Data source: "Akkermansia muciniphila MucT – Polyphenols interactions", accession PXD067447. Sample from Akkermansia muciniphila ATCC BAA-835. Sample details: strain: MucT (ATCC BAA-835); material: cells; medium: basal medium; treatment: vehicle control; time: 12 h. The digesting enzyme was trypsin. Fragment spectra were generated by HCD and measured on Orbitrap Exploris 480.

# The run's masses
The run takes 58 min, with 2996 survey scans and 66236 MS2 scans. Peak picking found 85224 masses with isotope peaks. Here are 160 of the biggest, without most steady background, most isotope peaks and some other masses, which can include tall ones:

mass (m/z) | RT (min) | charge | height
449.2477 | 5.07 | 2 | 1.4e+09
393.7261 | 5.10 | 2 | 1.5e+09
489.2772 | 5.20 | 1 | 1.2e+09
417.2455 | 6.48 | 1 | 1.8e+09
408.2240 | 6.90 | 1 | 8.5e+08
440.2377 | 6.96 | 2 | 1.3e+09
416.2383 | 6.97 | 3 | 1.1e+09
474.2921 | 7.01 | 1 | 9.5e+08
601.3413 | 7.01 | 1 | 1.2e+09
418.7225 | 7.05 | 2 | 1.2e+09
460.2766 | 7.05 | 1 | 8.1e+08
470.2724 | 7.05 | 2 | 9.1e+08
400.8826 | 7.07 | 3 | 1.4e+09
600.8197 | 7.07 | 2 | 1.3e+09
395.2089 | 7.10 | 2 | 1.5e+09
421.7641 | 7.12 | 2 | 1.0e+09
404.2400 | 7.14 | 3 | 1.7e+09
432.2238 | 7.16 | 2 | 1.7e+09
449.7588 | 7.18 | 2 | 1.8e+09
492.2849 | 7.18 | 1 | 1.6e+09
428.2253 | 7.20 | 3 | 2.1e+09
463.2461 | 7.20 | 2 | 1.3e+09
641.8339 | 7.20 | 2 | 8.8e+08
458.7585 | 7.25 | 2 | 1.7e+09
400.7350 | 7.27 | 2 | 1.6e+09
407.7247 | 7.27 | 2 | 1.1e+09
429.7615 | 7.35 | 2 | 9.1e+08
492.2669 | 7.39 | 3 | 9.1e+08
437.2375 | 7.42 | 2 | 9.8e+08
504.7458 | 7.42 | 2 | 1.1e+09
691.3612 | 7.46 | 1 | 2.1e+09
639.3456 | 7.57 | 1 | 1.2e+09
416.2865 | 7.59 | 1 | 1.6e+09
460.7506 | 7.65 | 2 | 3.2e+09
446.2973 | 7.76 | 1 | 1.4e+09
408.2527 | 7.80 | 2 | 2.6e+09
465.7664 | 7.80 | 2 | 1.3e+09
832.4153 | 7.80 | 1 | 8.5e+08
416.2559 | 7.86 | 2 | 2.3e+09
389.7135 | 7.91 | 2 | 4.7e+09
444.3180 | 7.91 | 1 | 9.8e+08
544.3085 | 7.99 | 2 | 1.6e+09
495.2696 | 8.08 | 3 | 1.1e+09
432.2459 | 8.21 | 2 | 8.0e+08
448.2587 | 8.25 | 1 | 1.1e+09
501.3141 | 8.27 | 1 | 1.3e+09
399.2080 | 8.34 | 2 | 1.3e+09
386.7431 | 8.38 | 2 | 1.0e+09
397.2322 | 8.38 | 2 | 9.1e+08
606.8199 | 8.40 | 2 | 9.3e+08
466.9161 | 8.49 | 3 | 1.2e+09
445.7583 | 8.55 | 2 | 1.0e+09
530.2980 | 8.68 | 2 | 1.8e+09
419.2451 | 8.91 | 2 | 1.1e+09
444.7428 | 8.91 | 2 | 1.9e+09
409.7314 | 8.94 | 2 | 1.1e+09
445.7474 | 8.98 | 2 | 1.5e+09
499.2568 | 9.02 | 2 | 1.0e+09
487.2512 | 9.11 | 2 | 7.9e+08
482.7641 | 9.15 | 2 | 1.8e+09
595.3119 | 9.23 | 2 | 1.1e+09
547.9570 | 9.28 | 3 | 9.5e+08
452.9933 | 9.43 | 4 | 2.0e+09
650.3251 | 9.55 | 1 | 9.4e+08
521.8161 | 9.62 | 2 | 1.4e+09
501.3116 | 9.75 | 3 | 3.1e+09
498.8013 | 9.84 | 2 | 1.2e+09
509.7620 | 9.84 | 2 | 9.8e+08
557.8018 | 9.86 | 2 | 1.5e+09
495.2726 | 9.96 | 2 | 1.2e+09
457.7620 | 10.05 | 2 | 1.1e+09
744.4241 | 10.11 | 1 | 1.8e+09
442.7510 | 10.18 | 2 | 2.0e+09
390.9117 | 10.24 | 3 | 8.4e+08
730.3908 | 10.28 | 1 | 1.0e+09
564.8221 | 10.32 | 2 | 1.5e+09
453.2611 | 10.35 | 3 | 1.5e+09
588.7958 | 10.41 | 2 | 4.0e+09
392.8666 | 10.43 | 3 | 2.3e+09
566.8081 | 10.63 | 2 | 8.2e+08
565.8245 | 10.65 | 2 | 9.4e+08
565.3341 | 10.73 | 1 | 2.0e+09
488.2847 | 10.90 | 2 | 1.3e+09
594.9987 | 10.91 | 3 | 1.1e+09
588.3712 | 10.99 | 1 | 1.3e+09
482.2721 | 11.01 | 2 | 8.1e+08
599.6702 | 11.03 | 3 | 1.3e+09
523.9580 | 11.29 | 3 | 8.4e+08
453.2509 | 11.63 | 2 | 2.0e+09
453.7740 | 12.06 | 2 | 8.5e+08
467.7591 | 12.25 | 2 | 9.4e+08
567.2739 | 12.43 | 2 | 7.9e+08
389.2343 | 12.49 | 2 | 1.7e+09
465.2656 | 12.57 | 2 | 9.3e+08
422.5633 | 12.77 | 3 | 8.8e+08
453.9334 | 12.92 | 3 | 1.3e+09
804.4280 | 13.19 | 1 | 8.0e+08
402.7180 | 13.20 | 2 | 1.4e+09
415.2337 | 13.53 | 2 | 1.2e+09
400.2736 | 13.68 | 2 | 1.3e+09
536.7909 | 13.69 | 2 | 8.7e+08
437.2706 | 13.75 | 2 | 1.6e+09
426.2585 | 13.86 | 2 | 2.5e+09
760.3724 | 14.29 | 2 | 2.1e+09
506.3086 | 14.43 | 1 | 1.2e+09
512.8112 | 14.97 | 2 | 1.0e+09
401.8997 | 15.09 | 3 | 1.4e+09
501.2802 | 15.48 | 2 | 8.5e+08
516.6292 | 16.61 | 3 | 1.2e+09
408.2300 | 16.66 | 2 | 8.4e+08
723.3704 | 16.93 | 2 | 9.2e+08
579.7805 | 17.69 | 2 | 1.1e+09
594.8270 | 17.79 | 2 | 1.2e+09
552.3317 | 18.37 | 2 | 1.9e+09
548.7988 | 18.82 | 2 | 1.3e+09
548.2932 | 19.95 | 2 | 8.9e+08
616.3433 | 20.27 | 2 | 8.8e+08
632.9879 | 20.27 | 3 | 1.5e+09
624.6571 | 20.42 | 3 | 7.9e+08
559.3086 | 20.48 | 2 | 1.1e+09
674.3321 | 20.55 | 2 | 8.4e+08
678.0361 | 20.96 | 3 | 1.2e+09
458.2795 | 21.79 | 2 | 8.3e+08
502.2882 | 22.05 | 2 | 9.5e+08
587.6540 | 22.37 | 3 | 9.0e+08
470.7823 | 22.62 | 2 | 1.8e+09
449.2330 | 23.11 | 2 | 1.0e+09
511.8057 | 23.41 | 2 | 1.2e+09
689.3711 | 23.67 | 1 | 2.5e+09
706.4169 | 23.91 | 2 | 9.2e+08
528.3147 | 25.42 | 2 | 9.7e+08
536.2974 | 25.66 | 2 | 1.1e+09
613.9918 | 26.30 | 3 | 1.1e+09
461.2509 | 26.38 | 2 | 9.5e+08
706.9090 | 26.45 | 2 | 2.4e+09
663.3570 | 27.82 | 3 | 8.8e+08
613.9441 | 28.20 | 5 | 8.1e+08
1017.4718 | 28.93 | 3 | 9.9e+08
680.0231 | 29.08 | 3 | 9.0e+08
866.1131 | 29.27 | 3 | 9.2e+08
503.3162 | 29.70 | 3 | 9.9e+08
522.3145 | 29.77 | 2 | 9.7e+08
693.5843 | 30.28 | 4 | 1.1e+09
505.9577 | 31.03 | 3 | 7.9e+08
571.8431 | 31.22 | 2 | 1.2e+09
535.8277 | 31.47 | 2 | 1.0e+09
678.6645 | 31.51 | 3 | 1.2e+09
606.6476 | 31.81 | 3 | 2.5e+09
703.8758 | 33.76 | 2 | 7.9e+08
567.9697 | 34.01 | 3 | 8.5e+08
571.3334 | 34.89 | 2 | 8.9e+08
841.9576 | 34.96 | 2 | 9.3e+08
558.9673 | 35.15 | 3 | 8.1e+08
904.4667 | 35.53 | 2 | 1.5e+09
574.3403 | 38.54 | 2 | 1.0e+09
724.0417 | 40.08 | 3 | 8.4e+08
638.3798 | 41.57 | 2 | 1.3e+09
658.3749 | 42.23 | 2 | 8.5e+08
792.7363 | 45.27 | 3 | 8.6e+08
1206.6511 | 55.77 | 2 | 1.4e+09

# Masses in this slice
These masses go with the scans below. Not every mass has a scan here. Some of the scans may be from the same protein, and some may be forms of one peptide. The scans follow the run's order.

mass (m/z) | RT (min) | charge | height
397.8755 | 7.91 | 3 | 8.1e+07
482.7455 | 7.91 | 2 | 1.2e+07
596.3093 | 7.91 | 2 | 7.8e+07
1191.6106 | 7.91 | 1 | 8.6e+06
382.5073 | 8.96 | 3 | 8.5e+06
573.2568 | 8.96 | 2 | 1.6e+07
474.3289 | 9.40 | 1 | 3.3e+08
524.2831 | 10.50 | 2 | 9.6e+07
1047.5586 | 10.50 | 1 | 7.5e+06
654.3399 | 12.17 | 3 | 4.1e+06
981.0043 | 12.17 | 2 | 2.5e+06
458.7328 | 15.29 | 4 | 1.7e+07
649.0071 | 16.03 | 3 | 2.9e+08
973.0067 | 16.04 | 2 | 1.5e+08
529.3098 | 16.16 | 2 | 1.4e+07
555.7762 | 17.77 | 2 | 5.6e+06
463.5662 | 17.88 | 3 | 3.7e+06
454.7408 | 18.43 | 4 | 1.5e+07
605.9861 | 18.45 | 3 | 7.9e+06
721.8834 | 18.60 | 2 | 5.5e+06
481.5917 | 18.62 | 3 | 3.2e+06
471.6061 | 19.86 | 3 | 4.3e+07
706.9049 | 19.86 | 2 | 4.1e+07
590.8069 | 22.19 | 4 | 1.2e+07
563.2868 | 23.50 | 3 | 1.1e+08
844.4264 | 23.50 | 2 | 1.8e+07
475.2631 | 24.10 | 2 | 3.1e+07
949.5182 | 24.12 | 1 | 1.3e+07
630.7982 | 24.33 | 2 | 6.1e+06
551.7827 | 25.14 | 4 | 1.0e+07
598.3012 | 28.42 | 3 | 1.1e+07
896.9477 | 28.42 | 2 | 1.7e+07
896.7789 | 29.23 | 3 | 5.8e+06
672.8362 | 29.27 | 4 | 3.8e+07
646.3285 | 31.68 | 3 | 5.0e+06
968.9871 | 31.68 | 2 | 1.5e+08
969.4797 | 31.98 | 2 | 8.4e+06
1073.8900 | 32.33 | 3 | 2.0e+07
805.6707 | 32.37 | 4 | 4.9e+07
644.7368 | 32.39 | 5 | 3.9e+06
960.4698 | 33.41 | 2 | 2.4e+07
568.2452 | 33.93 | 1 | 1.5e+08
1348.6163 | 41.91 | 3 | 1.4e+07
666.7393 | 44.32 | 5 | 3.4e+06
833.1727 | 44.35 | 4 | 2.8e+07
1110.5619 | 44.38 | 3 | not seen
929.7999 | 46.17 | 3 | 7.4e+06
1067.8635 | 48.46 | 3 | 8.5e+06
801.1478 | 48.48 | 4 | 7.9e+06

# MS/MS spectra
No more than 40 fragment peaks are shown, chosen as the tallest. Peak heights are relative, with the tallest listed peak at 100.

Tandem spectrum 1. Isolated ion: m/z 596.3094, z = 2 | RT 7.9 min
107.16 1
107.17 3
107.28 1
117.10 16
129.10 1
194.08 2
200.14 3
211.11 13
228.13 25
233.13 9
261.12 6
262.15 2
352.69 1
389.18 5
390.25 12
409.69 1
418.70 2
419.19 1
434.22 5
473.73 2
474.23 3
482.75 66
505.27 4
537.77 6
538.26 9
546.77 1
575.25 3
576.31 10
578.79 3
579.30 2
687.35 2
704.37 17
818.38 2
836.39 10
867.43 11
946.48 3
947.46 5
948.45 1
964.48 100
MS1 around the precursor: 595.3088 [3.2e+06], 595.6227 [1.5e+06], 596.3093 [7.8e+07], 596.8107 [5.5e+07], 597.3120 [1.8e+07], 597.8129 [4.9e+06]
Candidate: VQPYQADSRK - near certain, 99%
Peak annotations:
390.25  y3 +SRK
505.27  y4 +D
576.31  y5 +A
704.37  y6 +Q
352.69  y6^2
867.43  y7 +Y
434.22  y7^2
964.48  y8 +P
482.75  y8^2
546.77  y9^2 +Q
228.13  b2 +VQ
687.35  b6
129.10  y1-18
947.46  y8-17
474.23  y8-17^2
537.77  y9-18^2
538.26  y9-17^2
211.11  b2-17
200.14  a2
233.13  int. PY-28
261.12  int. PY
389.18  int. QPY
575.25  int. PYQAD

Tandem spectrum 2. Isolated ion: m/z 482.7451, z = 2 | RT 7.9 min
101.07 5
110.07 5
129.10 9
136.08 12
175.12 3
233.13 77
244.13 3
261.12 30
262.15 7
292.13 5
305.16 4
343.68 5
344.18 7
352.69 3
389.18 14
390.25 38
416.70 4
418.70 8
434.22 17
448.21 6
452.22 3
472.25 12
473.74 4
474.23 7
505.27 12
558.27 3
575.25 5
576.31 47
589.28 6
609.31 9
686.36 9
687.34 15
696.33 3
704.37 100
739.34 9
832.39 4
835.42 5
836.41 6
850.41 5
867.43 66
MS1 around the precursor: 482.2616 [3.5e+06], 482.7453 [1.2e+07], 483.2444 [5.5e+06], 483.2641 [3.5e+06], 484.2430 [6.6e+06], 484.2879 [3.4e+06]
Relative to scan 1, this peptide measures about 227.13 Da lighter. The two peak together, so the shorter may have broken off the longer in the ion source. Shared peaks include that scan's y3, y4, y5, y6, y6^2, y7 and y7^2.
Candidate: PYQADSRK - near certain, 99%
Peak annotations:
390.25  y3 +SRK
505.27  y4 +D
576.31  y5 +A
704.37  y6 +Q
352.69  y6^2
867.43  y7 +Y
434.22  y7^2
261.12  b2 +PY
389.18  b3 +Q
575.25  b5 +AD
129.10  y1-18
686.36  y6-18
687.34  y6-17
343.68  y6-18^2
344.18  y6-17^2
850.41  y7-17
233.13  a2
473.74  parent-18^2
474.23  parent-17^2
292.13  int. YQ
101.07  immonium Q
136.08  immonium Y

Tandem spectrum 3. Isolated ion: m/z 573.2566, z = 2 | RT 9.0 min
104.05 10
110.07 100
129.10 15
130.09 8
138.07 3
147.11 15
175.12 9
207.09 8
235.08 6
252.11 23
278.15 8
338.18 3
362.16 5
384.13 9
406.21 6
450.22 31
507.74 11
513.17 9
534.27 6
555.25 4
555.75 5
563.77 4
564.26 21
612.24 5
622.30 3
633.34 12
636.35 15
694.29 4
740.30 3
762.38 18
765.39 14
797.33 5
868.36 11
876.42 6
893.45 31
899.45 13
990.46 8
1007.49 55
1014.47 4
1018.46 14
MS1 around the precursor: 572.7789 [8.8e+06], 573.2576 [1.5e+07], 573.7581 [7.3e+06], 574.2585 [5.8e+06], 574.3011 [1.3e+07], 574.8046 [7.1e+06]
Candidate: MDHEVQGAMK - near certain, 99%
Peak annotations:
147.11  y1 +K
278.15  y2 +M
406.21  y4 +GA
534.27  y5 +Q
633.34  y6 +V
762.38  y7 +E
450.22  y8^2 +H
1014.47  y9 +D
507.74  y9^2
384.13  b3 +MDH
513.17  b4 +E
612.24  b5 +V
740.30  b6 +Q
797.33  b7 +G
868.36  b8 +A
129.10  y1-18
130.09  y1-17
104.05  immonium M
110.07  immonium H
Probable co-eluting peptide: HNQEGQLYR, 2+, precursor 572.78. Ions: y1 175.12, b2 252.11, y2 338.18, y5 636.35, b6 694.29, y6 765.39, y7 893.45, y8 1007.49

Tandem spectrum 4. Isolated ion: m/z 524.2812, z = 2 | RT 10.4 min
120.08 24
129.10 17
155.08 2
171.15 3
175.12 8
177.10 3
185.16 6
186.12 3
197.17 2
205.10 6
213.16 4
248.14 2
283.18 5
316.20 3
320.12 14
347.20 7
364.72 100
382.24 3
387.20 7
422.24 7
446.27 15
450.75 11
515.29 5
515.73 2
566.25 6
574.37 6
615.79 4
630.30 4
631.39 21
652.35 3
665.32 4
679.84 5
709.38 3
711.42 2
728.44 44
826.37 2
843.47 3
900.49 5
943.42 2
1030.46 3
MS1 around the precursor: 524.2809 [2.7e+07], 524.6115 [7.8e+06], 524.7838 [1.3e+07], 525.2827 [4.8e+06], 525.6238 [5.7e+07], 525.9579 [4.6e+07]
Candidate: FGDPGKVTAR - near certain, 99%
Peak annotations:
175.12  y1 +R
347.20  y3 +TA
446.27  y4 +V
574.37  y5 +K
631.39  y6 +G
316.20  y6^2
728.44  y7 +P
364.72  y7^2
843.47  y8 +D
422.24  y8^2
900.49  y9 +G
450.75  y9^2
205.10  b2 +FG
320.12  b3 +D
711.42  y7-17
177.10  a2
155.08  int. PG
186.12  int. GK
283.18  int. PGK
382.24  int. PGKV
120.08  immonium F

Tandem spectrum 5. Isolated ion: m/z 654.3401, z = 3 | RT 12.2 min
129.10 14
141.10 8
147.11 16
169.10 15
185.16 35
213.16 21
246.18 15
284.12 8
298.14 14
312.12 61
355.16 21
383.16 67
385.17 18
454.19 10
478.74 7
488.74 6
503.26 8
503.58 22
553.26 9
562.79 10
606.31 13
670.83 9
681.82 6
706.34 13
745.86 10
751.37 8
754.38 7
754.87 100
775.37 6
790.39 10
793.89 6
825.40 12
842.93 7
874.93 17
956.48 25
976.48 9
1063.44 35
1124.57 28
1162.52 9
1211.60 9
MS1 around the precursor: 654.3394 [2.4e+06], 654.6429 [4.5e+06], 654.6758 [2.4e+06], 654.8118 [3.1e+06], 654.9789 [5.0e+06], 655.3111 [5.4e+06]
Candidate: VIVTSNKENPQGSAEIM(+15.99)K - very likely, 90%
Peak annotations:
147.11  y1 +K
751.37  y7
976.48  y9 +PQ
488.74  y9^2
825.40  y15^2
874.93  y16^2 +V
213.16  b2 +VI
129.10  y1-18
842.93  y16-64^2
185.16  a2

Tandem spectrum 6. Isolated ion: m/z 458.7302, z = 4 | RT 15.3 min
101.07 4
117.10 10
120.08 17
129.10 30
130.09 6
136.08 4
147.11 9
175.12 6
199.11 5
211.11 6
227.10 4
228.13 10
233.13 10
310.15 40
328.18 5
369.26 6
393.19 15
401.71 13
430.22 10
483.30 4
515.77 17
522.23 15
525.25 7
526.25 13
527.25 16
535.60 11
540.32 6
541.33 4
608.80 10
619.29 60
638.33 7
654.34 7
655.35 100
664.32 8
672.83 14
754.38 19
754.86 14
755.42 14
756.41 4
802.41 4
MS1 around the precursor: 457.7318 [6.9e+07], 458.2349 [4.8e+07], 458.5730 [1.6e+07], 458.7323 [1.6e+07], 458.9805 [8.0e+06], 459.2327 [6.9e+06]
Candidate: VQPYQADSRKDFSYK - very likely, 90%
Peak annotations:
147.11  y1 +K
199.11  y3^2 +SY
515.77  y8^2
608.80  y10^2 +AD
672.83  y11^2 +Q
535.60  y13^3 +PY
228.13  b2 +VQ
129.10  y1-18
130.09  y1-17
527.25  y4-17
664.32  y11-17^2
211.11  b2-17
101.07  immonium Q
120.08  immonium F
136.08  immonium Y
Probable co-eluting peptide: RIVNGDVPESMR, 3+, precursor 458.24. Ions: y1 175.12, b3 369.26, y3 393.19, b4 483.30, y4 522.23, b5 540.32, y5 619.29, b6 655.35

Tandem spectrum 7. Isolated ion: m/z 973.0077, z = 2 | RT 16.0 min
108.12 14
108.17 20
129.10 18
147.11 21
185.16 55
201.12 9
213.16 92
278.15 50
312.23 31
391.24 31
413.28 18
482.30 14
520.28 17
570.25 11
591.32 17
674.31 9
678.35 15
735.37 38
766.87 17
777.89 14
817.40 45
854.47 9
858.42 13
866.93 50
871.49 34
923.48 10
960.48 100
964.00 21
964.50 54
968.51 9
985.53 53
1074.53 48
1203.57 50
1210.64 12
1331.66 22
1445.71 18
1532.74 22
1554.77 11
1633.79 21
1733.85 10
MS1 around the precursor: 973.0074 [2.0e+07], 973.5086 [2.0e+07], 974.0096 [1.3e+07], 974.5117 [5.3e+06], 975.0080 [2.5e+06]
Relative to scan 5, the neutral mass is about 16.00 Da lighter. The peaks in common include scan 5's b2 and y1. Shifted by that mass, divided by the ion's charge: that scan's y7 to 735.37, y9 to 960.48, y15^2 to 817.40, y16^2 to 866.93.
Candidate: VIVTSNKENPQGSAEIMK - near certain, 99%
Peak annotations:
147.11  y1 +K
278.15  y2 +M
391.24  y3 +I
520.28  y4 +E
591.32  y5 +A
678.35  y6 +S
735.37  y7 +G
960.48  y9 +PQ
1074.53  y10 +N
1203.57  y11 +E
1331.66  y12 +K
1445.71  y13 +N
1532.74  y14 +S
766.87  y14^2
1633.79  y15 +T
817.40  y15^2
866.93  y16^2 +V
923.48  y17^2 +I
213.16  b2 +VI
312.23  b3 +V
413.28  b4 +T
871.49  b8
985.53  b9 +N
1210.64  b11 +PQ
1554.77  b15
777.89  b15^2
129.10  y1-18
858.42  y16-17^2
482.30  b5-18
854.47  b8-17
968.51  b9-17
185.16  a2
964.00  parent-18^2
964.50  parent-17^2
201.12  int. VT
570.25  int. PQGSAE

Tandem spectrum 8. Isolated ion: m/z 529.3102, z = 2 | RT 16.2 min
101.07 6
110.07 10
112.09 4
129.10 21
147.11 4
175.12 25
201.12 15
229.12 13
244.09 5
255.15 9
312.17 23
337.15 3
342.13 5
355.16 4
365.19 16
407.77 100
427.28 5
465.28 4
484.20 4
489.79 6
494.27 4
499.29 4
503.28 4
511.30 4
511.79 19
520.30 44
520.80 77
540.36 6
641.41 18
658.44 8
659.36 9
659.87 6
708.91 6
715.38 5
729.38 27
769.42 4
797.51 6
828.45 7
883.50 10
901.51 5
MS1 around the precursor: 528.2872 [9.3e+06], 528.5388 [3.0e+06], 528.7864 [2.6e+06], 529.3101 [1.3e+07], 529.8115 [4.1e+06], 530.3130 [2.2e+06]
Candidate: QDGVTLLRR - near certain, 99%
Peak annotations:
175.12  y1 +R
658.44  y5
407.77  y7^2 +GV
465.28  y8^2 +D
244.09  b2 +QD
883.50  b8
427.28  y3-17
540.36  y4-17
641.41  y5-17
797.51  y7-17
484.20  b5-17
101.07  a1
520.30  parent-18^2
520.80  parent-17^2
201.12  int. VT
112.09  immonium R-17

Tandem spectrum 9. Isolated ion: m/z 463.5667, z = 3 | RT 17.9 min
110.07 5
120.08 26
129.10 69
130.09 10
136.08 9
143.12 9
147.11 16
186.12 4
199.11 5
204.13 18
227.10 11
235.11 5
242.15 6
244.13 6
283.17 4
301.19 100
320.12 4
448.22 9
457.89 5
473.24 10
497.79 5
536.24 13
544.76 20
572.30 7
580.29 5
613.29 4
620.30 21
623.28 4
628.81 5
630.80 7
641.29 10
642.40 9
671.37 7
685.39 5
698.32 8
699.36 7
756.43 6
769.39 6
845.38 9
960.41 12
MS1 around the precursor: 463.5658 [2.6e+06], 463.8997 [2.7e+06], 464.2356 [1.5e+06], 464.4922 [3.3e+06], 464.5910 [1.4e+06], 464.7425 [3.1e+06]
Candidate: KDFSYKFGDPGK - near certain, 99%
Peak annotations:
147.11  y1 +K
204.13  y2 +G
301.19  y3 +P
473.24  y5 +GD
620.30  y6 +F
630.80  y11^2
244.13  b2 +KD
641.29  b5 +FSY
769.39  b6 +K
544.76  b9^2 +FGD
129.10  y1-18
130.09  y1-17
186.12  y2-18
283.17  y3-18
227.10  b2-17
623.28  b5-18
536.24  b9-17^2
457.89  parent-17^3
235.11  int. FS
320.12  int. FGD
448.22  int. KFGD
120.08  immonium F
136.08  immonium Y

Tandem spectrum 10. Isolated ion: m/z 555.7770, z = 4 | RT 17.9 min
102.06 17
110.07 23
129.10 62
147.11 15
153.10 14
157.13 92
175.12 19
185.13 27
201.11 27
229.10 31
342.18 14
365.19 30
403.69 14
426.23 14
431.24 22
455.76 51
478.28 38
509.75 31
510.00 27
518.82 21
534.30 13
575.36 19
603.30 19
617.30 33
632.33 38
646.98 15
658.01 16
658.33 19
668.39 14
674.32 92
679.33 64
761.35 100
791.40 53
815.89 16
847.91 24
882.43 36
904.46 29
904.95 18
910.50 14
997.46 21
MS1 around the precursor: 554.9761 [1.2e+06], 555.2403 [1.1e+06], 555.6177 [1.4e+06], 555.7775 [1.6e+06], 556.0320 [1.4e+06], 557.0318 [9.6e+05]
Candidate: AIPMIYNKM(+15.99)DHEVQGAMKK - likely, 75% or AIPMIYNKMDHEVQGAM(+15.99)KK - long shot, 5% or AIPM(+15.99)IYNKMDHEVQGAMKK - long shot, 5%
Peak annotations for the leading candidate:
147.11  y1 +K
534.30  y5
847.91  y14^2
904.46  y15^2 +I
603.30  y15^3
646.98  y16^3 +M
679.33  y17^3 +P
509.75  y17^4
185.13  b2 +AI
129.10  y1-18
157.13  a2
102.06  immonium E
110.07  immonium H
510.00  y17^4 13C

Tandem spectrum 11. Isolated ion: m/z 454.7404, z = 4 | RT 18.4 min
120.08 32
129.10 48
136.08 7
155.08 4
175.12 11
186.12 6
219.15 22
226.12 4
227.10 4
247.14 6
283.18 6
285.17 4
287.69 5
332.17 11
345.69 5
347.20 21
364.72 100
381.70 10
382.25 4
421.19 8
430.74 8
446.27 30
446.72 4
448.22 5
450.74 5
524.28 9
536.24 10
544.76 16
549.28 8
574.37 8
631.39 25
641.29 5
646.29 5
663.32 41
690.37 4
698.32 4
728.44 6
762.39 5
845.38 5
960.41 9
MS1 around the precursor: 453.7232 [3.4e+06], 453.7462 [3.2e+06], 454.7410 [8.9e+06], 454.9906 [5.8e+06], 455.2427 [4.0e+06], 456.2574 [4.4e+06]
Relative to scan 9, the neutral mass is about 427.25 Da heavier. Shared peaks include that scan's b9^2. Moved by the same mass: scan 9's y1 to 574.37 (y5 here), y2 to 631.39 (y6 here), y3 to 728.44 (y7 here).
Candidate: KDFSYKFGDPGKVTAR - near certain, 99%
Peak annotations:
175.12  y1 +R
347.20  y3 +TA
446.27  y4 +V
574.37  y5 +K
287.69  y5^2
631.39  y6 +G
728.44  y7 +P
364.72  y7^2
524.28  y10^2 +FGD
544.76  b9^2
226.12  b2-18
227.10  b2-17
536.24  b9-17^2
155.08  int. PG
186.12  int. GK
283.18  int. PGK
448.22  int. KFGD
120.08  immonium F
136.08  immonium Y

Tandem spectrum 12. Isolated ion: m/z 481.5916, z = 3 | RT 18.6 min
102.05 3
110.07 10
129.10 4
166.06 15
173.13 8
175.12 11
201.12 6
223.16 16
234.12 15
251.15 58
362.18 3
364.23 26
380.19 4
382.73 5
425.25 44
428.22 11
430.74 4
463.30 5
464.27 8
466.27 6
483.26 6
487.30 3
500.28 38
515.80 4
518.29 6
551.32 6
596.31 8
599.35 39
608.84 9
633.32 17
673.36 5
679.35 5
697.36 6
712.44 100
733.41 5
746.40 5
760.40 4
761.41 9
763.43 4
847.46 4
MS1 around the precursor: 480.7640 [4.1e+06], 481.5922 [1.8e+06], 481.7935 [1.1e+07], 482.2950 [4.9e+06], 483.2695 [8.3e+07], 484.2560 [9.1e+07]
Candidate: RAEAPATLDETLR - near certain, 99%
Peak annotations:
175.12  y1 +R
518.29  y4 +ETL
633.32  y5 +D
746.40  y6 +L
847.46  y7 +T
428.22  b4
596.31  b6 +PA
697.36  b7 +T
500.28  y4-18
679.35  b7-18
102.05  immonium E
Probable co-eluting peptide: LHLVPVER, 2+, precursor 481.79. Ions: b2 251.15, b3 364.23, b4 463.30, y5 599.35, y6 712.44

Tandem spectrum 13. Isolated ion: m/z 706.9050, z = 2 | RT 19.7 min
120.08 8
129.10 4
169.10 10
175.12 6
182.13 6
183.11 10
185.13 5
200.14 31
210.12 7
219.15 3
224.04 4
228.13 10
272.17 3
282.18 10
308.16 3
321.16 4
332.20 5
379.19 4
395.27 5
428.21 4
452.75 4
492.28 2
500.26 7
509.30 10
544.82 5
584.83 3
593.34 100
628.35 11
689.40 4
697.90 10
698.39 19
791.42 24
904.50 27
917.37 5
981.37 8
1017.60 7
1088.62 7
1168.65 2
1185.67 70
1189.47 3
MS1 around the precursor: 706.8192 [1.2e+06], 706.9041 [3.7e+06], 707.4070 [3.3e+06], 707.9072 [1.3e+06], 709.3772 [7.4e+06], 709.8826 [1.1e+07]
Candidate: QVPAILYKNNPR - near certain, 99%
Peak annotations:
175.12  y1 +R
272.17  y2 +P
500.26  y4 +NN
628.35  y5 +K
791.42  y6 +Y
904.50  y7 +L
452.75  y7^2
509.30  y8^2 +I
1088.62  y9 +A
544.82  y9^2
1185.67  y10 +P
593.34  y10^2
228.13  b2 +QV
1168.65  y10-17
584.83  y10-17^2
210.12  b2-18
308.16  b3-17
379.19  b4-17
492.28  b5-17
200.14  a2
697.90  parent-18^2
698.39  parent-17^2
169.10  int. PA
185.13  int. AI
282.18  int. PAI
395.27  int. PAIL

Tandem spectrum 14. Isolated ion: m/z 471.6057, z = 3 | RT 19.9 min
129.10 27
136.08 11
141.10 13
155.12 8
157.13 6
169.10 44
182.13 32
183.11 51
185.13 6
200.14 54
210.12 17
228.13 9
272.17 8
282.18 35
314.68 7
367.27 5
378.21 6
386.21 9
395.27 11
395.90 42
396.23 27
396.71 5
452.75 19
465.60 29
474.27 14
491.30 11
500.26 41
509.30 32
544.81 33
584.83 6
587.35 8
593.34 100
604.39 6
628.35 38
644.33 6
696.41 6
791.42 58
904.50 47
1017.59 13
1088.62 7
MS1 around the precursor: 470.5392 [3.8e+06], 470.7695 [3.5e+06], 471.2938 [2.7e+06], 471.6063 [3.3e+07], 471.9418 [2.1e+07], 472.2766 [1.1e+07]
The same neutral mass as scan 13, at another charge and at about the same time. The peaks in common include scan 13's y5, y6, y7, y7^2, y8^2, y9, y9^2 and y10^2.
Candidate: QVPAILYKNNPR - near certain, 99%
Peak annotations:
272.17  y2 +PR
386.21  y3 +N
500.26  y4 +N
628.35  y5 +K
314.68  y5^2
791.42  y6 +Y
904.50  y7 +L
452.75  y7^2
1017.59  y8 +I
509.30  y8^2
1088.62  y9 +A
544.81  y9^2
593.34  y10^2 +P
395.90  y10^3
228.13  b2 +QV
396.23  b4 +PA
584.83  y10-17^2
210.12  b2-18
378.21  b4-18
491.30  b5-18
604.39  b6-18
200.14  a2
465.60  parent-18^3
141.10  int. PA-28
157.13  int. AI-28
169.10  int. PA
185.13  int. AI
282.18  int. PAI
395.27  int. PAIL
136.08  immonium Y

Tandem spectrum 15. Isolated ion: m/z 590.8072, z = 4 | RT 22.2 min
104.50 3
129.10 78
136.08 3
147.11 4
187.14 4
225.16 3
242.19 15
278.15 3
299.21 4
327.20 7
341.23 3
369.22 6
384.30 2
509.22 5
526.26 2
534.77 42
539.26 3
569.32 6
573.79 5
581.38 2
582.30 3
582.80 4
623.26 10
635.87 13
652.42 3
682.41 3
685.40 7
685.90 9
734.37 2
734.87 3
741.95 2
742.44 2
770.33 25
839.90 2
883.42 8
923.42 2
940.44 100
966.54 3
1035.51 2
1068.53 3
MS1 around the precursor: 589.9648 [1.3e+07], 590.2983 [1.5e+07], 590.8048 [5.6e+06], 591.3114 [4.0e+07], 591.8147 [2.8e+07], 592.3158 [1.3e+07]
Candidate: RAIPMIYNKMDHEVQGAMKK - toss-up, 60%
Peak annotations:
147.11  y1 +K
839.90  y14^2
341.23  b3 +RAI
569.32  b5 +PM
682.41  b6 +I
129.10  y1-18
136.08  immonium Y

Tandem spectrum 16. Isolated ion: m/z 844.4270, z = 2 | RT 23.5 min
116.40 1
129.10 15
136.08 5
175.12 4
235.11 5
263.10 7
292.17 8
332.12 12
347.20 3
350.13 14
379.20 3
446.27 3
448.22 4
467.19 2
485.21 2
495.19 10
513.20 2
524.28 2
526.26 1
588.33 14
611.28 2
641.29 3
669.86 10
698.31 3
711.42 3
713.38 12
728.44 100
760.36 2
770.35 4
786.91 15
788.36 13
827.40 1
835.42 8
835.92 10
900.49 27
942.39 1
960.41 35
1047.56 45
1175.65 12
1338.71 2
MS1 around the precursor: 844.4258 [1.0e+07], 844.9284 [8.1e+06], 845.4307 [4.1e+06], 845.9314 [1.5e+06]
Relative to scan 11, the neutral mass is about 128.09 Da lighter. The peaks in common include that scan's y1, y3, y4, y7 and y10^2.
Candidate: DFSYKFGDPGKVTAR - near certain, 99%
Peak annotations:
175.12  y1 +R
347.20  y3 +TA
446.27  y4 +V
728.44  y7 +PGK
900.49  y9 +GD
1047.56  y10 +F
524.28  y10^2
1175.65  y11 +K
588.33  y11^2
1338.71  y12 +Y
669.86  y12^2
713.38  y13^2 +S
786.91  y14^2 +F
263.10  b2 +DF
350.13  b3 +S
513.20  b4 +Y
641.29  b5 +K
788.36  b6 +F
960.41  b8 +GD
711.42  y7-17
332.12  b3-18
495.19  b4-18
770.35  b6-18
942.39  b8-18
235.11  a2
485.21  a4
760.36  a6
835.42  parent-18^2
835.92  parent-17^2
292.17  int. YK
379.20  int. SYK
448.22  int. KFGD
526.26  int. FSYK
136.08  immonium Y

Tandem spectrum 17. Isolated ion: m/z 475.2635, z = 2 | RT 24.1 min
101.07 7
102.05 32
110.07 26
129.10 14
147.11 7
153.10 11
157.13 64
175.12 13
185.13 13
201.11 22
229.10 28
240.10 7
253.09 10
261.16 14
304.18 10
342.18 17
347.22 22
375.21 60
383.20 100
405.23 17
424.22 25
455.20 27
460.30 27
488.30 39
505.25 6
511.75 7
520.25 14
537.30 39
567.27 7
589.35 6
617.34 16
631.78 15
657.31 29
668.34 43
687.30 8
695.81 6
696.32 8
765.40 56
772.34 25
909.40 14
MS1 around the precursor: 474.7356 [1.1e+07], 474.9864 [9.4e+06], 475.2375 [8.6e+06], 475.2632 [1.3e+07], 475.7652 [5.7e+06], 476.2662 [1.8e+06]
Candidate: AIPMIYNK - near certain, 99%
Peak annotations:
147.11  y1 +K
261.16  y2 +N
424.22  y3 +Y
537.30  y4 +I
668.34  y5 +M
765.40  y6 +P
383.20  y6^2
185.13  b2 +AI
129.10  y1-18
157.13  a2
342.18  int. IPM
505.25  int. PMIY
Probable co-eluting peptide: RFAIEQEIHDHDMVR, 4+, precursor 474.74. Ions: y1 175.12, b2 304.18, b3 375.21, y3 405.23, b4 488.30, y4 520.25, b5 617.34, y5 657.31, y6 772.34, y7 909.40

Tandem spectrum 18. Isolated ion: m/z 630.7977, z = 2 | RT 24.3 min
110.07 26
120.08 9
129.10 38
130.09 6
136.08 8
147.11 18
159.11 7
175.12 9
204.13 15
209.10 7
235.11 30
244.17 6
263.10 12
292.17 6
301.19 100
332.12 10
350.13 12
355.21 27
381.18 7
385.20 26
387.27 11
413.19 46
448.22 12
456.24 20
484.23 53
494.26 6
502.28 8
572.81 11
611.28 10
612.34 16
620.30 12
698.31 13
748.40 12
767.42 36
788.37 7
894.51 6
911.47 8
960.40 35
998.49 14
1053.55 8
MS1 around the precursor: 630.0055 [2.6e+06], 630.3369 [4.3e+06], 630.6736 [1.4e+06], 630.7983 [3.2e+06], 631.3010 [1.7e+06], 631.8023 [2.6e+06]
Against scan 9, the neutral mass is about 128.10 Da lighter. Shared peaks include that scan's y1, y2, y3 and y6.
Candidate: DFSYKFGDPGK - near certain, 99%
Peak annotations:
147.11  y1 +K
204.13  y2 +G
301.19  y3 +P
620.30  y6 +FGD
748.40  y7 +K
911.47  y8 +Y
456.24  y8^2
998.49  y9 +S
263.10  b2 +DF
350.13  b3 +S
788.37  b6 +YKF
960.40  b8 +GD
129.10  y1-18
130.09  y1-17
332.12  b3-18
235.11  a2
292.17  int. YK
448.22  int. KFGD
120.08  immonium F
136.08  immonium Y

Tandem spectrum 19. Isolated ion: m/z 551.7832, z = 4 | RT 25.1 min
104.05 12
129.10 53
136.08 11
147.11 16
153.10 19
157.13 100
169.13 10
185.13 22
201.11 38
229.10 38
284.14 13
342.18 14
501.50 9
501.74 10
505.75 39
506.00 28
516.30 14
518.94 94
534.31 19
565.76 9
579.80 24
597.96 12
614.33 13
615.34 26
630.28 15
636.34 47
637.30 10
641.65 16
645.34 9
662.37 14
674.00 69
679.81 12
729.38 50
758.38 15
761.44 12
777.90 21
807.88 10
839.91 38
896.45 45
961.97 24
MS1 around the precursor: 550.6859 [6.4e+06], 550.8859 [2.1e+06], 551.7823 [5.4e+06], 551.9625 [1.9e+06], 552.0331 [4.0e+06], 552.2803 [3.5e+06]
Candidate: AIPMIYNKMDHEVQGAMKK - near certain, 99%
Peak annotations:
147.11  y1 +K
534.31  y5
662.37  y6 +Q
761.44  y7 +V
637.30  y11^2
758.38  y13^2 +NK
839.91  y14^2 +Y
896.45  y15^2 +I
597.96  y15^3
961.97  y16^2 +M
641.65  y16^3
674.00  y17^3 +P
505.75  y17^4
185.13  b2 +AI
129.10  y1-18
645.34  y6-17
157.13  a2
201.11  int. PM-28
229.10  int. PM
342.18  int. IPM
104.05  immonium M
136.08  immonium Y
506.00  y17^4 13C

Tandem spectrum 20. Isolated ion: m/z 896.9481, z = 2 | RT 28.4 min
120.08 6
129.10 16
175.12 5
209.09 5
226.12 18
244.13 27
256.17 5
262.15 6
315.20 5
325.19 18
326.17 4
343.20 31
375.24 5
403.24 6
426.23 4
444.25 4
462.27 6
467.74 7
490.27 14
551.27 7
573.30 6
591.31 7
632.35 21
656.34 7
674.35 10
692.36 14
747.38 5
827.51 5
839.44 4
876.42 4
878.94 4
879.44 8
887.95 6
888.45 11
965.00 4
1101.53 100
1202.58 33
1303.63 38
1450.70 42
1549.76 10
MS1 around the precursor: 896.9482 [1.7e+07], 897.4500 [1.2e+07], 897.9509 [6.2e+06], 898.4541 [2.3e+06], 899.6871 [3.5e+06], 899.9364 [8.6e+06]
Candidate: DKVFTTPQEDWAISR - near certain, 99%
Peak annotations:
175.12  y1 +R
262.15  y2 +S
375.24  y3 +I
632.35  y5 +WA
747.38  y6 +D
876.42  y7 +E
1101.53  y9 +PQ
551.27  y9^2
1202.58  y10 +T
1303.63  y11 +T
1450.70  y12 +F
1549.76  y13 +V
839.44  y14^2 +K
244.13  b2 +DK
343.20  b3 +V
490.27  b4 +F
591.31  b5 +T
692.36  b6 +T
226.12  b2-18
325.19  b3-18
326.17  b3-17
573.30  b5-18
674.35  b6-18
315.20  a3
462.27  a4
887.95  parent-18^2
120.08  immonium F
888.45  parent-18^2 13C

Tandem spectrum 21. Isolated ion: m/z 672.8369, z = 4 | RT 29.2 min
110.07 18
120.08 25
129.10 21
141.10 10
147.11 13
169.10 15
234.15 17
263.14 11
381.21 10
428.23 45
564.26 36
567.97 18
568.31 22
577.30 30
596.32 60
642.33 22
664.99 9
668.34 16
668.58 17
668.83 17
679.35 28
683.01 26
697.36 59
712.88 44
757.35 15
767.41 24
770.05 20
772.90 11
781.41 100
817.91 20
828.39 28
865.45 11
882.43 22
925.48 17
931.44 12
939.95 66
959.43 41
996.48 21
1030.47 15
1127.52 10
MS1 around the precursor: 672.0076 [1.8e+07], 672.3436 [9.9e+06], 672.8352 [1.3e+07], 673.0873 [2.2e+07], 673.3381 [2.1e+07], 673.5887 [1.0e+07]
Compared with scan 12, this peptide measures about 1245.57 Da heavier. The peaks in common include scan 12's b4, b6 and b7.
Candidate: RAEAPATLDETLRHPAMADFNFSK - near certain, 99%
Peak annotations:
147.11  y1 +K
234.15  y2 +S
381.21  y3 +F
642.33  y5 +FN
757.35  y6 +D
828.39  y7 +A
959.43  y8 +M
1030.47  y9 +A
1127.52  y10 +P
564.26  y10^2
817.91  y14^2
882.43  y15^2 +E
939.95  y16^2 +D
996.48  y17^2 +L
428.23  b4
263.14  b5^2 +P
596.32  b6 +A
697.36  b7 +T
925.48  b9 +LD
712.88  b13^2
781.41  b14^2 +H
865.45  b16^2 +PA
577.30  b16^3
683.01  b19^3 +MAD
770.05  b21^3 +FN
129.10  y1-18
679.35  b7-18
772.90  b14-17^2
668.34  parent-18^4
668.58  parent-17^4
141.10  int. AP-28
169.10  int. AP
110.07  immonium H
120.08  immonium F
668.83  parent-17^4 13C

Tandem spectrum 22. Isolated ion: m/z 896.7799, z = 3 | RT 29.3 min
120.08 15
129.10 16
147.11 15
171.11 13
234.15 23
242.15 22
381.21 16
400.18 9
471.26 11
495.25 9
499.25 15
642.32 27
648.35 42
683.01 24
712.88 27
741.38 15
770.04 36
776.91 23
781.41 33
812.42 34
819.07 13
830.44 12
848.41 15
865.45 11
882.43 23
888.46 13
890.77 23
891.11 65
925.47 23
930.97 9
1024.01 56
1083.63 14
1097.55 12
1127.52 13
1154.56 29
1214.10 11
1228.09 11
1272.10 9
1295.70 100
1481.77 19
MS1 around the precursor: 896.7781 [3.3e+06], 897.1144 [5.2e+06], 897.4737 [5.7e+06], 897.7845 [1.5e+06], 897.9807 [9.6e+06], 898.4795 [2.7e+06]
Same neutral mass as scan 21, at another charge and at about the same time. Recurring here: scan 21's b14^2, b16^2, y1, y2, y3, y5, y10 and y15^2.
Candidate: RAEAPATLDETLRHPAMADFNFSK - very likely, 90%
Peak annotations:
147.11  y1 +K
234.15  y2 +S
381.21  y3 +F
495.25  y4 +N
642.32  y5 +F
1127.52  y10
882.43  y15^2
925.47  b9
712.88  b13^2
781.41  b14^2 +H
865.45  b16^2 +PA
930.97  b17^2 +M
1024.01  b19^2 +AD
1097.55  b20^2 +F
1154.56  b21^2 +N
1228.09  b22^2 +F
129.10  y1-18
890.77  parent-18^3
891.11  parent-17^3
120.08  immonium F
Probable co-eluting peptide: AVAAGEPDGFVKTLYGAK, 2+, precursor 897.48. Ions: b2 171.11, b3 242.15, b6 499.25, y12 1295.70, y14 1481.77

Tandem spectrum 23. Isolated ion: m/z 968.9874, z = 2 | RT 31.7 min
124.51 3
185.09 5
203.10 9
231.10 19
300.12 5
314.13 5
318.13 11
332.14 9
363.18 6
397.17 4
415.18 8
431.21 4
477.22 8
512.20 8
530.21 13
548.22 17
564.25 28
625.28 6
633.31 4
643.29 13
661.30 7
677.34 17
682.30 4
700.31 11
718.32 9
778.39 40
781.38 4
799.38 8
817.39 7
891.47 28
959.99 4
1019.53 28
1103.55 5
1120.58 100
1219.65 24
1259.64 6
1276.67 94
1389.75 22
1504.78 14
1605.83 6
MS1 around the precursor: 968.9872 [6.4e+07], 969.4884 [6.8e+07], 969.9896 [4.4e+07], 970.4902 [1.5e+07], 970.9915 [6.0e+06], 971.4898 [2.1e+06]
Candidate: TETTDLGVTQLTLSNGMR - near certain, 99%
Peak annotations:
363.18  y3 +GMR
477.22  y4 +N
564.25  y5 +S
677.34  y6 +L
778.39  y7 +T
891.47  y8 +L
1019.53  y9 +Q
1120.58  y10 +T
1219.65  y11 +V
1276.67  y12 +G
1389.75  y13 +L
1504.78  y14 +D
1605.83  y15 +T
231.10  b2 +TE
332.14  b3 +T
548.22  b5 +TD
661.30  b6 +L
718.32  b7 +G
817.39  b8 +V
1103.55  y10-17
1259.64  y12-17
314.13  b3-18
415.18  b4-18
530.21  b5-18
643.29  b6-18
700.31  b7-18
799.38  b8-18
203.10  a2
633.31  a6
959.99  parent-18^2
300.12  int. TTD-18
318.13  int. TTD
431.21  int. TTDL

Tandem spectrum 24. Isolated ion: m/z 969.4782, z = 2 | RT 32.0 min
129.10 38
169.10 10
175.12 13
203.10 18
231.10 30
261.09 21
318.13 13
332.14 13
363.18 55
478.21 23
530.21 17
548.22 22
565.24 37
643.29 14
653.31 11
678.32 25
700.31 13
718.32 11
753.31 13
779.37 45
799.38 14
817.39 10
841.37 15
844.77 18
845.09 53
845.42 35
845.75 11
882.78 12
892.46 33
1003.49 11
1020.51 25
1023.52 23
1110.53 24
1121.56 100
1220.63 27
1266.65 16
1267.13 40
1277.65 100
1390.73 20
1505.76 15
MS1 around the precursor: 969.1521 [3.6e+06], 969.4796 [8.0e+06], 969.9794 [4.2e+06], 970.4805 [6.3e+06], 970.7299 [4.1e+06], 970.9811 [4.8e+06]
Compared with scan 23, the neutral mass is about 0.98 Da heavier. Shared peaks include that scan's b2, b3, b5, b7, b8 and y3. Moved by the same mass: that scan's y4 to 478.21, y5 to 565.24, y6 to 678.32, y7 to 779.37, y8 to 892.46.
Candidate: TETTDLGVTQLTLSN(+0.98)GMR - near certain, 99%
Peak annotations:
175.12  y1 +R
363.18  y3 +GM
478.21  y4 +N(+0.98)
565.24  y5 +S
678.32  y6 +L
779.37  y7 +T
892.46  y8 +L
1020.51  y9 +Q
1121.56  y10 +T
1220.63  y11 +V
1277.65  y12 +G
1390.73  y13 +L
1505.76  y14 +D
231.10  b2 +TE
332.14  b3 +T
548.22  b5 +TD
718.32  b7 +LG
817.39  b8 +V
1003.49  y9-17
845.42  y16-18^2
530.21  b5-18
643.29  b6-18
700.31  b7-18
799.38  b8-18
203.10  a2
318.13  int. TTD

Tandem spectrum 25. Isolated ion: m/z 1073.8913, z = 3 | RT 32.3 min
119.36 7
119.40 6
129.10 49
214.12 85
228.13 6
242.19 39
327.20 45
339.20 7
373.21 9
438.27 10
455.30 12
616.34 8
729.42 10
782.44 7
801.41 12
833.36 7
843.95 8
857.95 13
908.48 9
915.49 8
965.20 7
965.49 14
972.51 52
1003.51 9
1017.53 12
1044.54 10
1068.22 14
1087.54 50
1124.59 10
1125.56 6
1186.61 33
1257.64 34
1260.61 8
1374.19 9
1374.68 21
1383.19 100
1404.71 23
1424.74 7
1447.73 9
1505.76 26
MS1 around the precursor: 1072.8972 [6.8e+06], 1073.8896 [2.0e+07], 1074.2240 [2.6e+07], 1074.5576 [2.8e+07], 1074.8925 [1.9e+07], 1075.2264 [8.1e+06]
Candidate: VNLKPTEFDKDSINITFAVDGGELSRPEK - near certain, 99%
Peak annotations:
373.21  y3 +PEK
616.34  y5 +SR
729.42  y6 +L
915.49  y8 +GE
972.51  y9 +G
1087.54  y10 +D
1186.61  y11 +V
1257.64  y12 +A
1404.71  y13 +F
1505.76  y14 +T
1383.19  y25^2
214.12  b2 +VN
327.20  b3 +L
455.30  b4 +K
782.44  b7 +PTE
1044.54  b9 +FD
1374.68  b12 +KDS
801.41  b14^2 +IN
857.95  b15^2 +I
908.48  b16^2 +T
1017.53  b18^2 +FA
1124.59  b20^2 +VD
129.10  y1-18
438.27  b4-17
1068.22  parent-17^3
228.13  int. NL
242.19  int. LK

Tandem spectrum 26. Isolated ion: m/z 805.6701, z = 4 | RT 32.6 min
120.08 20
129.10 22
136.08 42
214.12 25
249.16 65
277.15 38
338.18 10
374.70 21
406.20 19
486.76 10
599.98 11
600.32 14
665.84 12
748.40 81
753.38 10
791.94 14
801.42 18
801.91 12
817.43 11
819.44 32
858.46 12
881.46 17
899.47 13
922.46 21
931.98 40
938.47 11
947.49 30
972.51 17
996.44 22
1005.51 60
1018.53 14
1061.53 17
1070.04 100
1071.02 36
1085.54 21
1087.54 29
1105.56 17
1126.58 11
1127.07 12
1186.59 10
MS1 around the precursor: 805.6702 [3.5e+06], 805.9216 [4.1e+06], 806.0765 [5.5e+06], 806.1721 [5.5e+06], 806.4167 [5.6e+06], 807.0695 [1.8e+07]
The same neutral mass as scan 25, in a different charge state and at about the same time. The peaks in common include that scan's b2, b14^2, y9, y10 and y11.
Candidate: VNLKPTEFDKDSINITFAVDGGELSRPEK - very likely, 90%
Peak annotations:
972.51  y9
486.76  y9^2
1087.54  y10 +D
1186.59  y11 +V
753.38  y14^2 +TFA
922.46  y25^3
214.12  b2 +VN
801.42  b14^2
129.10  y1-18
899.47  b16-18^2
120.08  immonium F
Probable co-eluting peptide: YLEFTQRFPQSAQAPLAEYR, 3+, precursor 805.74. Ions: b2 277.15, y2 338.18, b3 406.20, y6 748.40, y7 819.44, b7 938.47, y8 947.49, y9 1018.53, b8 1085.54, y10 1105.56

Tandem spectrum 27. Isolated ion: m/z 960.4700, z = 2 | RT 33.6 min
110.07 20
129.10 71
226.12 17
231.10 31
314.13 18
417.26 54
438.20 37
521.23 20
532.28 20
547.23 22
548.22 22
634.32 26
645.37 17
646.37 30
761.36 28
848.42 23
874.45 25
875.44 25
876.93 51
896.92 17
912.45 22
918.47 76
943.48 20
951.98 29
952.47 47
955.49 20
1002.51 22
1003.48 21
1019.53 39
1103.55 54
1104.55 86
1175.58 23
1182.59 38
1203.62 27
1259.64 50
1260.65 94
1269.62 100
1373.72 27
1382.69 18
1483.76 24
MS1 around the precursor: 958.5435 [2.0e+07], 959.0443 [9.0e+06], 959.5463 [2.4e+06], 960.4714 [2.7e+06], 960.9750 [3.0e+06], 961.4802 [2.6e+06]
Compared with scan 23, this peptide measures about 17.03 Da lighter. The peaks in common include that scan's b2 and b5. Shifted by that mass: scan 23's y5 to 547.23, y7 to 761.36, y8 to 874.45, y9 to 1002.51, y10 to 1103.55.
Candidate: TETTDLGVTQLTLSN(-17.03)GMR - likely, 65%
Peak annotations:
547.23  y5
761.36  y7 +TL
874.45  y8 +L
1002.51  y9 +Q
1103.55  y10 +T
1259.64  y12 +GV
231.10  b2 +TE
548.22  b5 +TTD
1260.65  b12
1373.72  b13 +L
314.13  b3-18
951.98  parent-17^2
952.47  parent-17^2 13C

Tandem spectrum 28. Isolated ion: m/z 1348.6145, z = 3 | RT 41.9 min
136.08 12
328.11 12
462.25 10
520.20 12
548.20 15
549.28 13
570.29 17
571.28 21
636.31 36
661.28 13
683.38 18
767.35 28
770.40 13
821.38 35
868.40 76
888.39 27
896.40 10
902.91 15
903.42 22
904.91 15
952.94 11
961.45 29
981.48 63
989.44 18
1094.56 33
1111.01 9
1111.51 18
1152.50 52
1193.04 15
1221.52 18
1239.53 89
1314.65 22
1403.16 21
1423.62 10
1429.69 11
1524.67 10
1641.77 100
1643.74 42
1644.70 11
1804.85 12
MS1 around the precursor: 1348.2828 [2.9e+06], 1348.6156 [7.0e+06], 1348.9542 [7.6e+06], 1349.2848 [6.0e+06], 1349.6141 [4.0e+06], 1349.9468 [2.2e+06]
Candidate: GLREDMGETYSPSTGLNISETYPDDGYIITMSSGVMR at M+1 - very likely, 95%
Peak annotations:
462.25  y4
549.28  y5 +S
636.31  y6 +S
767.35  y7 +M
868.40  y8 +T
981.48  y9 +I
1094.56  y10 +I
1314.65  y12 +GY
1429.69  y13 +D
1641.77  y15 +PD
821.38  y15^2
902.91  y16^2 +Y
571.28  b5
888.39  b8 +MGE
989.44  b9 +T
1152.50  b10 +Y
1239.53  b11 +S
1423.62  b13 +PS
1524.67  b14 +T
904.91  b17^2 +GLN
961.45  b18^2 +I
1221.52  b11-18
896.40  b17-17^2
952.94  b18-17^2
1111.01  b21-18^2
1111.51  b21-17^2
1193.04  b22-17^2
328.11  int. PDD
548.20  int. PDDGY
570.29  int. PSTGLN
661.28  int. PDDGYI
136.08  immonium Y
903.42  y16^2 13C

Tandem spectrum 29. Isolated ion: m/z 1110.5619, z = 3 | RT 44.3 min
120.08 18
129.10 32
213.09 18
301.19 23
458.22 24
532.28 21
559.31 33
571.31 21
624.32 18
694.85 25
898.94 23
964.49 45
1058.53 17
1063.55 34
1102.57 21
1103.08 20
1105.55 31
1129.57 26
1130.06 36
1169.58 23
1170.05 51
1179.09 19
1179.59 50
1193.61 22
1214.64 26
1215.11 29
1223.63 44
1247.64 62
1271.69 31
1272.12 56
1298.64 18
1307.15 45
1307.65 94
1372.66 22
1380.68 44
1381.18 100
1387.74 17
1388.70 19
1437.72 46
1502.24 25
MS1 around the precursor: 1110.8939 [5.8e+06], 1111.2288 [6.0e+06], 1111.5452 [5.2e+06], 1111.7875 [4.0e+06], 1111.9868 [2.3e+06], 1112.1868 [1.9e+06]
Candidate: ASGLELFANAVMNGGGLKDHSNDELAAIMAGKK - toss-up, 60%
Peak annotations:
1063.55  y21^2
458.22  b5
571.31  b6 +L
129.10  y1-18
1169.58  y23-18^2
120.08  immonium F

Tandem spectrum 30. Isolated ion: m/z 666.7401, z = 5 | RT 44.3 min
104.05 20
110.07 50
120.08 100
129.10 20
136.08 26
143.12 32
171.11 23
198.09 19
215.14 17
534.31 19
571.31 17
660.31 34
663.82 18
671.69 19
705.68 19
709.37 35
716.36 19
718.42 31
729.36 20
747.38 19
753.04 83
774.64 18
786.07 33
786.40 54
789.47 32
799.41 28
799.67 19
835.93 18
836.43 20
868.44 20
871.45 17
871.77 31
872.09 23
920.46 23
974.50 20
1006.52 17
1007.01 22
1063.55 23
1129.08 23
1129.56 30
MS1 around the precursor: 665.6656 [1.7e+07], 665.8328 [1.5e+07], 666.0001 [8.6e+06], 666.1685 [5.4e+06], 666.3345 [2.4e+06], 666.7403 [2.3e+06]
Candidate: ASGLELFANAVMNGGGLKDHSNDELAAIMAGKK - very likely, 90%
Peak annotations:
534.31  y5
718.42  y7 +AI
789.47  y8 +A
1006.52  y20^2
1063.55  y21^2 +N
709.37  y21^3
753.04  y22^3 +M
786.07  y23^3 +V
871.45  y26^3 +ANA
920.46  y27^3 +F
571.31  b6
974.50  b10
129.10  y1-18
198.09  b3-18
143.12  int. GL-28
171.11  int. GL
104.05  immonium M
110.07  immonium H
120.08  immonium F
786.40  y23^3 13C

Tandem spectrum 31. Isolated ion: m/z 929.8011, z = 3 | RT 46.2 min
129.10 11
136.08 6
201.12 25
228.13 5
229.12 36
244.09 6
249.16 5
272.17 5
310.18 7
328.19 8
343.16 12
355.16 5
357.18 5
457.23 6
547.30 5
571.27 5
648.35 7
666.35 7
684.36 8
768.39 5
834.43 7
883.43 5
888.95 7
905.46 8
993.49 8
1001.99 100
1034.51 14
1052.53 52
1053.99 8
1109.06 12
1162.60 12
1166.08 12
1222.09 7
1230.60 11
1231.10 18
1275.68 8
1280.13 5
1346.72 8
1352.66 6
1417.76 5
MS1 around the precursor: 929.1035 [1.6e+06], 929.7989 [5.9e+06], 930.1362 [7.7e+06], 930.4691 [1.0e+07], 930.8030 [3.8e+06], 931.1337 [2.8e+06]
Candidate: EVVENLTPEQCQAALKEAWTGAFPR - near certain, 99%
Peak annotations:
272.17  y2 +PR
547.30  y5 +GAF
648.35  y6 +T
834.43  y7 +W
905.46  y8 +A
1034.51  y9 +E
1162.60  y10 +K
1275.68  y11 +L
1346.72  y12 +A
1417.76  y13 +A
888.95  y16^2 +QCQ
1001.99  y18^2 +PE
1052.53  y19^2 +T
1109.06  y20^2 +L
1166.08  y21^2 +N
1230.60  y22^2 +E
1280.13  y23^2 +V
229.12  b2 +EV
328.19  b3 +V
457.23  b4 +E
571.27  b5 +N
684.36  b6 +L
1222.09  y22-17^2
310.18  b3-18
666.35  b6-18
768.39  b7-17
993.49  b9-18
201.12  a2
228.13  int. NL
244.09  int. EN
343.16  int. VEN
355.16  int. PEQ
357.18  int. ENL
1231.10  y22^2 13C

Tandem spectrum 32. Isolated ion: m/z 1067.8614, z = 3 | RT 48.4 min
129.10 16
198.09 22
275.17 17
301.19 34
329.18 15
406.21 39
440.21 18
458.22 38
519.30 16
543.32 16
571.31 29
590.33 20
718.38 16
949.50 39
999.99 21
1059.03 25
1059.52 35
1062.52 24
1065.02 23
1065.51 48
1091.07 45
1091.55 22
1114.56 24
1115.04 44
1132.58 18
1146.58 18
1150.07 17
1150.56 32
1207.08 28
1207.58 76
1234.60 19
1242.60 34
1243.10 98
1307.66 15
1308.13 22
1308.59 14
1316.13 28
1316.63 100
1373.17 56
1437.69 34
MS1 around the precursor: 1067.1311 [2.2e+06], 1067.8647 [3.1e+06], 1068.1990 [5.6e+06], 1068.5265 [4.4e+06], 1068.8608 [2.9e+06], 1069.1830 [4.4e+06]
Relative to scan 30, this peptide measures about 128.10 Da lighter. Shared peaks include that scan's b6. Moved by the same mass: scan 30's y5 to 406.21 (y4 here), y7 to 590.33 (y6 here).
Candidate: ASGLELFANAVMNGGGLKDHSNDELAAIMAGK - very likely, 90%
Peak annotations:
275.17  y3 +AGK
406.21  y4 +M
519.30  y5 +I
590.33  y6 +A
1132.58  y11
1114.56  y22^2
1150.07  y23^2 +A
1207.08  y24^2 +N
1242.60  y25^2 +A
1316.13  y26^2 +F
329.18  b4
458.22  b5 +E
571.31  b6 +L
718.38  b7 +F
129.10  y1-18
198.09  b3-18
440.21  b5-18
301.19  a4
543.32  a6
1150.56  y23^2 13C
1207.58  y24^2 13C
1243.10  y25^2 13C

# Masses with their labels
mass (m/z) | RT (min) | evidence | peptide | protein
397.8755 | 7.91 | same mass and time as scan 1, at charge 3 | VQPYQADSRK | Peptidase M16 domain protein (B2UPD6)
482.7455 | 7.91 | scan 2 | PYQADSRK | Peptidase M16 domain protein (B2UPD6)
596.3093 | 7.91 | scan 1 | VQPYQADSRK | Peptidase M16 domain protein (B2UPD6)
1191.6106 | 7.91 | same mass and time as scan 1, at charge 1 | VQPYQADSRK | Peptidase M16 domain protein (B2UPD6)
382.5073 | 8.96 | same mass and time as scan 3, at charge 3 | MDHEVQGAMK | Peptidase M16 domain protein (B2UPD6)
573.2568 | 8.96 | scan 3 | MDHEVQGAMK | Peptidase M16 domain protein (B2UPD6)
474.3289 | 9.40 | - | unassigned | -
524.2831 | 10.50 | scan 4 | FGDPGKVTAR | Peptidase M16 domain protein (B2UPD6)
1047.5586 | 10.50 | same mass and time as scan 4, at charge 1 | FGDPGKVTAR | Peptidase M16 domain protein (B2UPD6)
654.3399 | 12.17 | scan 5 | VIVTSNKENPQGSAEIM(+15.99)K | Peptidase M16 domain protein (B2UPD6)
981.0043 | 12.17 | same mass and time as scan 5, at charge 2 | VIVTSNKENPQGSAEIM(+15.99)K | Peptidase M16 domain protein (B2UPD6)
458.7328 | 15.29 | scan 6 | VQPYQADSRKDFSYK | Peptidase M16 domain protein (B2UPD6)
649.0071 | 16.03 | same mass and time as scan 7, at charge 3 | VIVTSNKENPQGSAEIMK | Peptidase M16 domain protein (B2UPD6)
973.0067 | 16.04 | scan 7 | VIVTSNKENPQGSAEIMK | Peptidase M16 domain protein (B2UPD6)
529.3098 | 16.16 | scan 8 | QDGVTLLRR | Peptidase M16 domain protein (B2UPD6)
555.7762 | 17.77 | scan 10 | AIPMIYNKM(+15.99)DHEVQGAMKK (site uncertain) | Peptidase M16 domain protein (B2UPD6)
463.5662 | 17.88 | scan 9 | KDFSYKFGDPGK | Peptidase M16 domain protein (B2UPD6)
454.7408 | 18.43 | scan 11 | KDFSYKFGDPGKVTAR | Peptidase M16 domain protein (B2UPD6)
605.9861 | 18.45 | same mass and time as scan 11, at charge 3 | KDFSYKFGDPGKVTAR | Peptidase M16 domain protein (B2UPD6)
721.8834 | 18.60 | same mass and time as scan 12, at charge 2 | RAEAPATLDETLR | Peptidase M16 domain protein (B2UPD6)
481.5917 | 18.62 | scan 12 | RAEAPATLDETLR | Peptidase M16 domain protein (B2UPD6)
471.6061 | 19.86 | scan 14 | QVPAILYKNNPR | Peptidase M16 domain protein (B2UPD6)
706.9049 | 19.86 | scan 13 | QVPAILYKNNPR | Peptidase M16 domain protein (B2UPD6)
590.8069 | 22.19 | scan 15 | RAIPMIYNKMDHEVQGAMKK (uncertain) | Peptidase M16 domain protein (B2UPD6), if the peptide is right
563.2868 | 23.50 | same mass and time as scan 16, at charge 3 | DFSYKFGDPGKVTAR | Peptidase M16 domain protein (B2UPD6)
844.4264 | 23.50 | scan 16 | DFSYKFGDPGKVTAR | Peptidase M16 domain protein (B2UPD6)
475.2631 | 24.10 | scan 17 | AIPMIYNK | Peptidase M16 domain protein (B2UPD6)
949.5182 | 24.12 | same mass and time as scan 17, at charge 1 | AIPMIYNK | Peptidase M16 domain protein (B2UPD6)
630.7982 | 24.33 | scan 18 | DFSYKFGDPGK | Peptidase M16 domain protein (B2UPD6)
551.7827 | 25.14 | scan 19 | AIPMIYNKMDHEVQGAMKK | Peptidase M16 domain protein (B2UPD6)
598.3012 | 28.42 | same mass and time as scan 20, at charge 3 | DKVFTTPQEDWAISR | Peptidase M16 domain protein (B2UPD6)
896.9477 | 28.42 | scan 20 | DKVFTTPQEDWAISR | Peptidase M16 domain protein (B2UPD6)
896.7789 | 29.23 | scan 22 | RAEAPATLDETLRHPAMADFNFSK | Peptidase M16 domain protein (B2UPD6)
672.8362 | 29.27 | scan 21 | RAEAPATLDETLRHPAMADFNFSK | Peptidase M16 domain protein (B2UPD6)
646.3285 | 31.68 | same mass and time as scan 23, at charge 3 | TETTDLGVTQLTLSNGMR | Peptidase M16 domain protein (B2UPD6)
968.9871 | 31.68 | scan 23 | TETTDLGVTQLTLSNGMR | Peptidase M16 domain protein (B2UPD6)
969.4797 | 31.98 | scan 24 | TETTDLGVTQLTLSN(+0.98)GMR | Peptidase M16 domain protein (B2UPD6)
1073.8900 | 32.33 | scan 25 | VNLKPTEFDKDSINITFAVDGGELSRPEK | Peptidase M16 domain protein (B2UPD6)
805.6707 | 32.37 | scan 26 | VNLKPTEFDKDSINITFAVDGGELSRPEK | Peptidase M16 domain protein (B2UPD6)
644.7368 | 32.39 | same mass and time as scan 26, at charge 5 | VNLKPTEFDKDSINITFAVDGGELSRPEK | Peptidase M16 domain protein (B2UPD6)
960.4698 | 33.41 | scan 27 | TETTDLGVTQLTLSN(-17.03)GMR (uncertain) | Peptidase M16 domain protein (B2UPD6), if the peptide is right
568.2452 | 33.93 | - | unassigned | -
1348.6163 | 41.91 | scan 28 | GLREDMGETYSPSTGLNISETYPDDGYIITMSSGVMR at M+1 | Peptidase M16 domain protein (B2UPD6)
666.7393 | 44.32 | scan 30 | ASGLELFANAVMNGGGLKDHSNDELAAIMAGKK | Peptidase M16 domain protein (B2UPD6)
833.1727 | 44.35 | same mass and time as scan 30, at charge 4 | ASGLELFANAVMNGGGLKDHSNDELAAIMAGKK | Peptidase M16 domain protein (B2UPD6)
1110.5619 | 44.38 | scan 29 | ASGLELFANAVMNGGGLKDHSNDELAAIMAGKK (uncertain) | Peptidase M16 domain protein (B2UPD6), if the peptide is right
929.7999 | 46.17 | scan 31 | EVVENLTPEQCQAALKEAWTGAFPR | Peptidase M16 domain protein (B2UPD6)
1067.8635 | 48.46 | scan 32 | ASGLELFANAVMNGGGLKDHSNDELAAIMAGK | Peptidase M16 domain protein (B2UPD6)
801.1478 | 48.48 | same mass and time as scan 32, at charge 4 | ASGLELFANAVMNGGGLKDHSNDELAAIMAGK | Peptidase M16 domain protein (B2UPD6)

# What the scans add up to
- Scans 1, 2, 3, 4, 5, 6, 7, 8, 9, 10, 11, 12, 13, 14, 16, 17, 18, 19, 20, 21, 22, 23, 24, 25, 26, 28, 30, 31 and 32: 23 peptides of Peptidase M16 domain protein (Amuc_0576, B2UPD6). These scans cover residues 398-455, 465-569, 610-649, 706-729 and 774-810 of its 1442 residues. Scans 15, 27 and 29 may belong here too.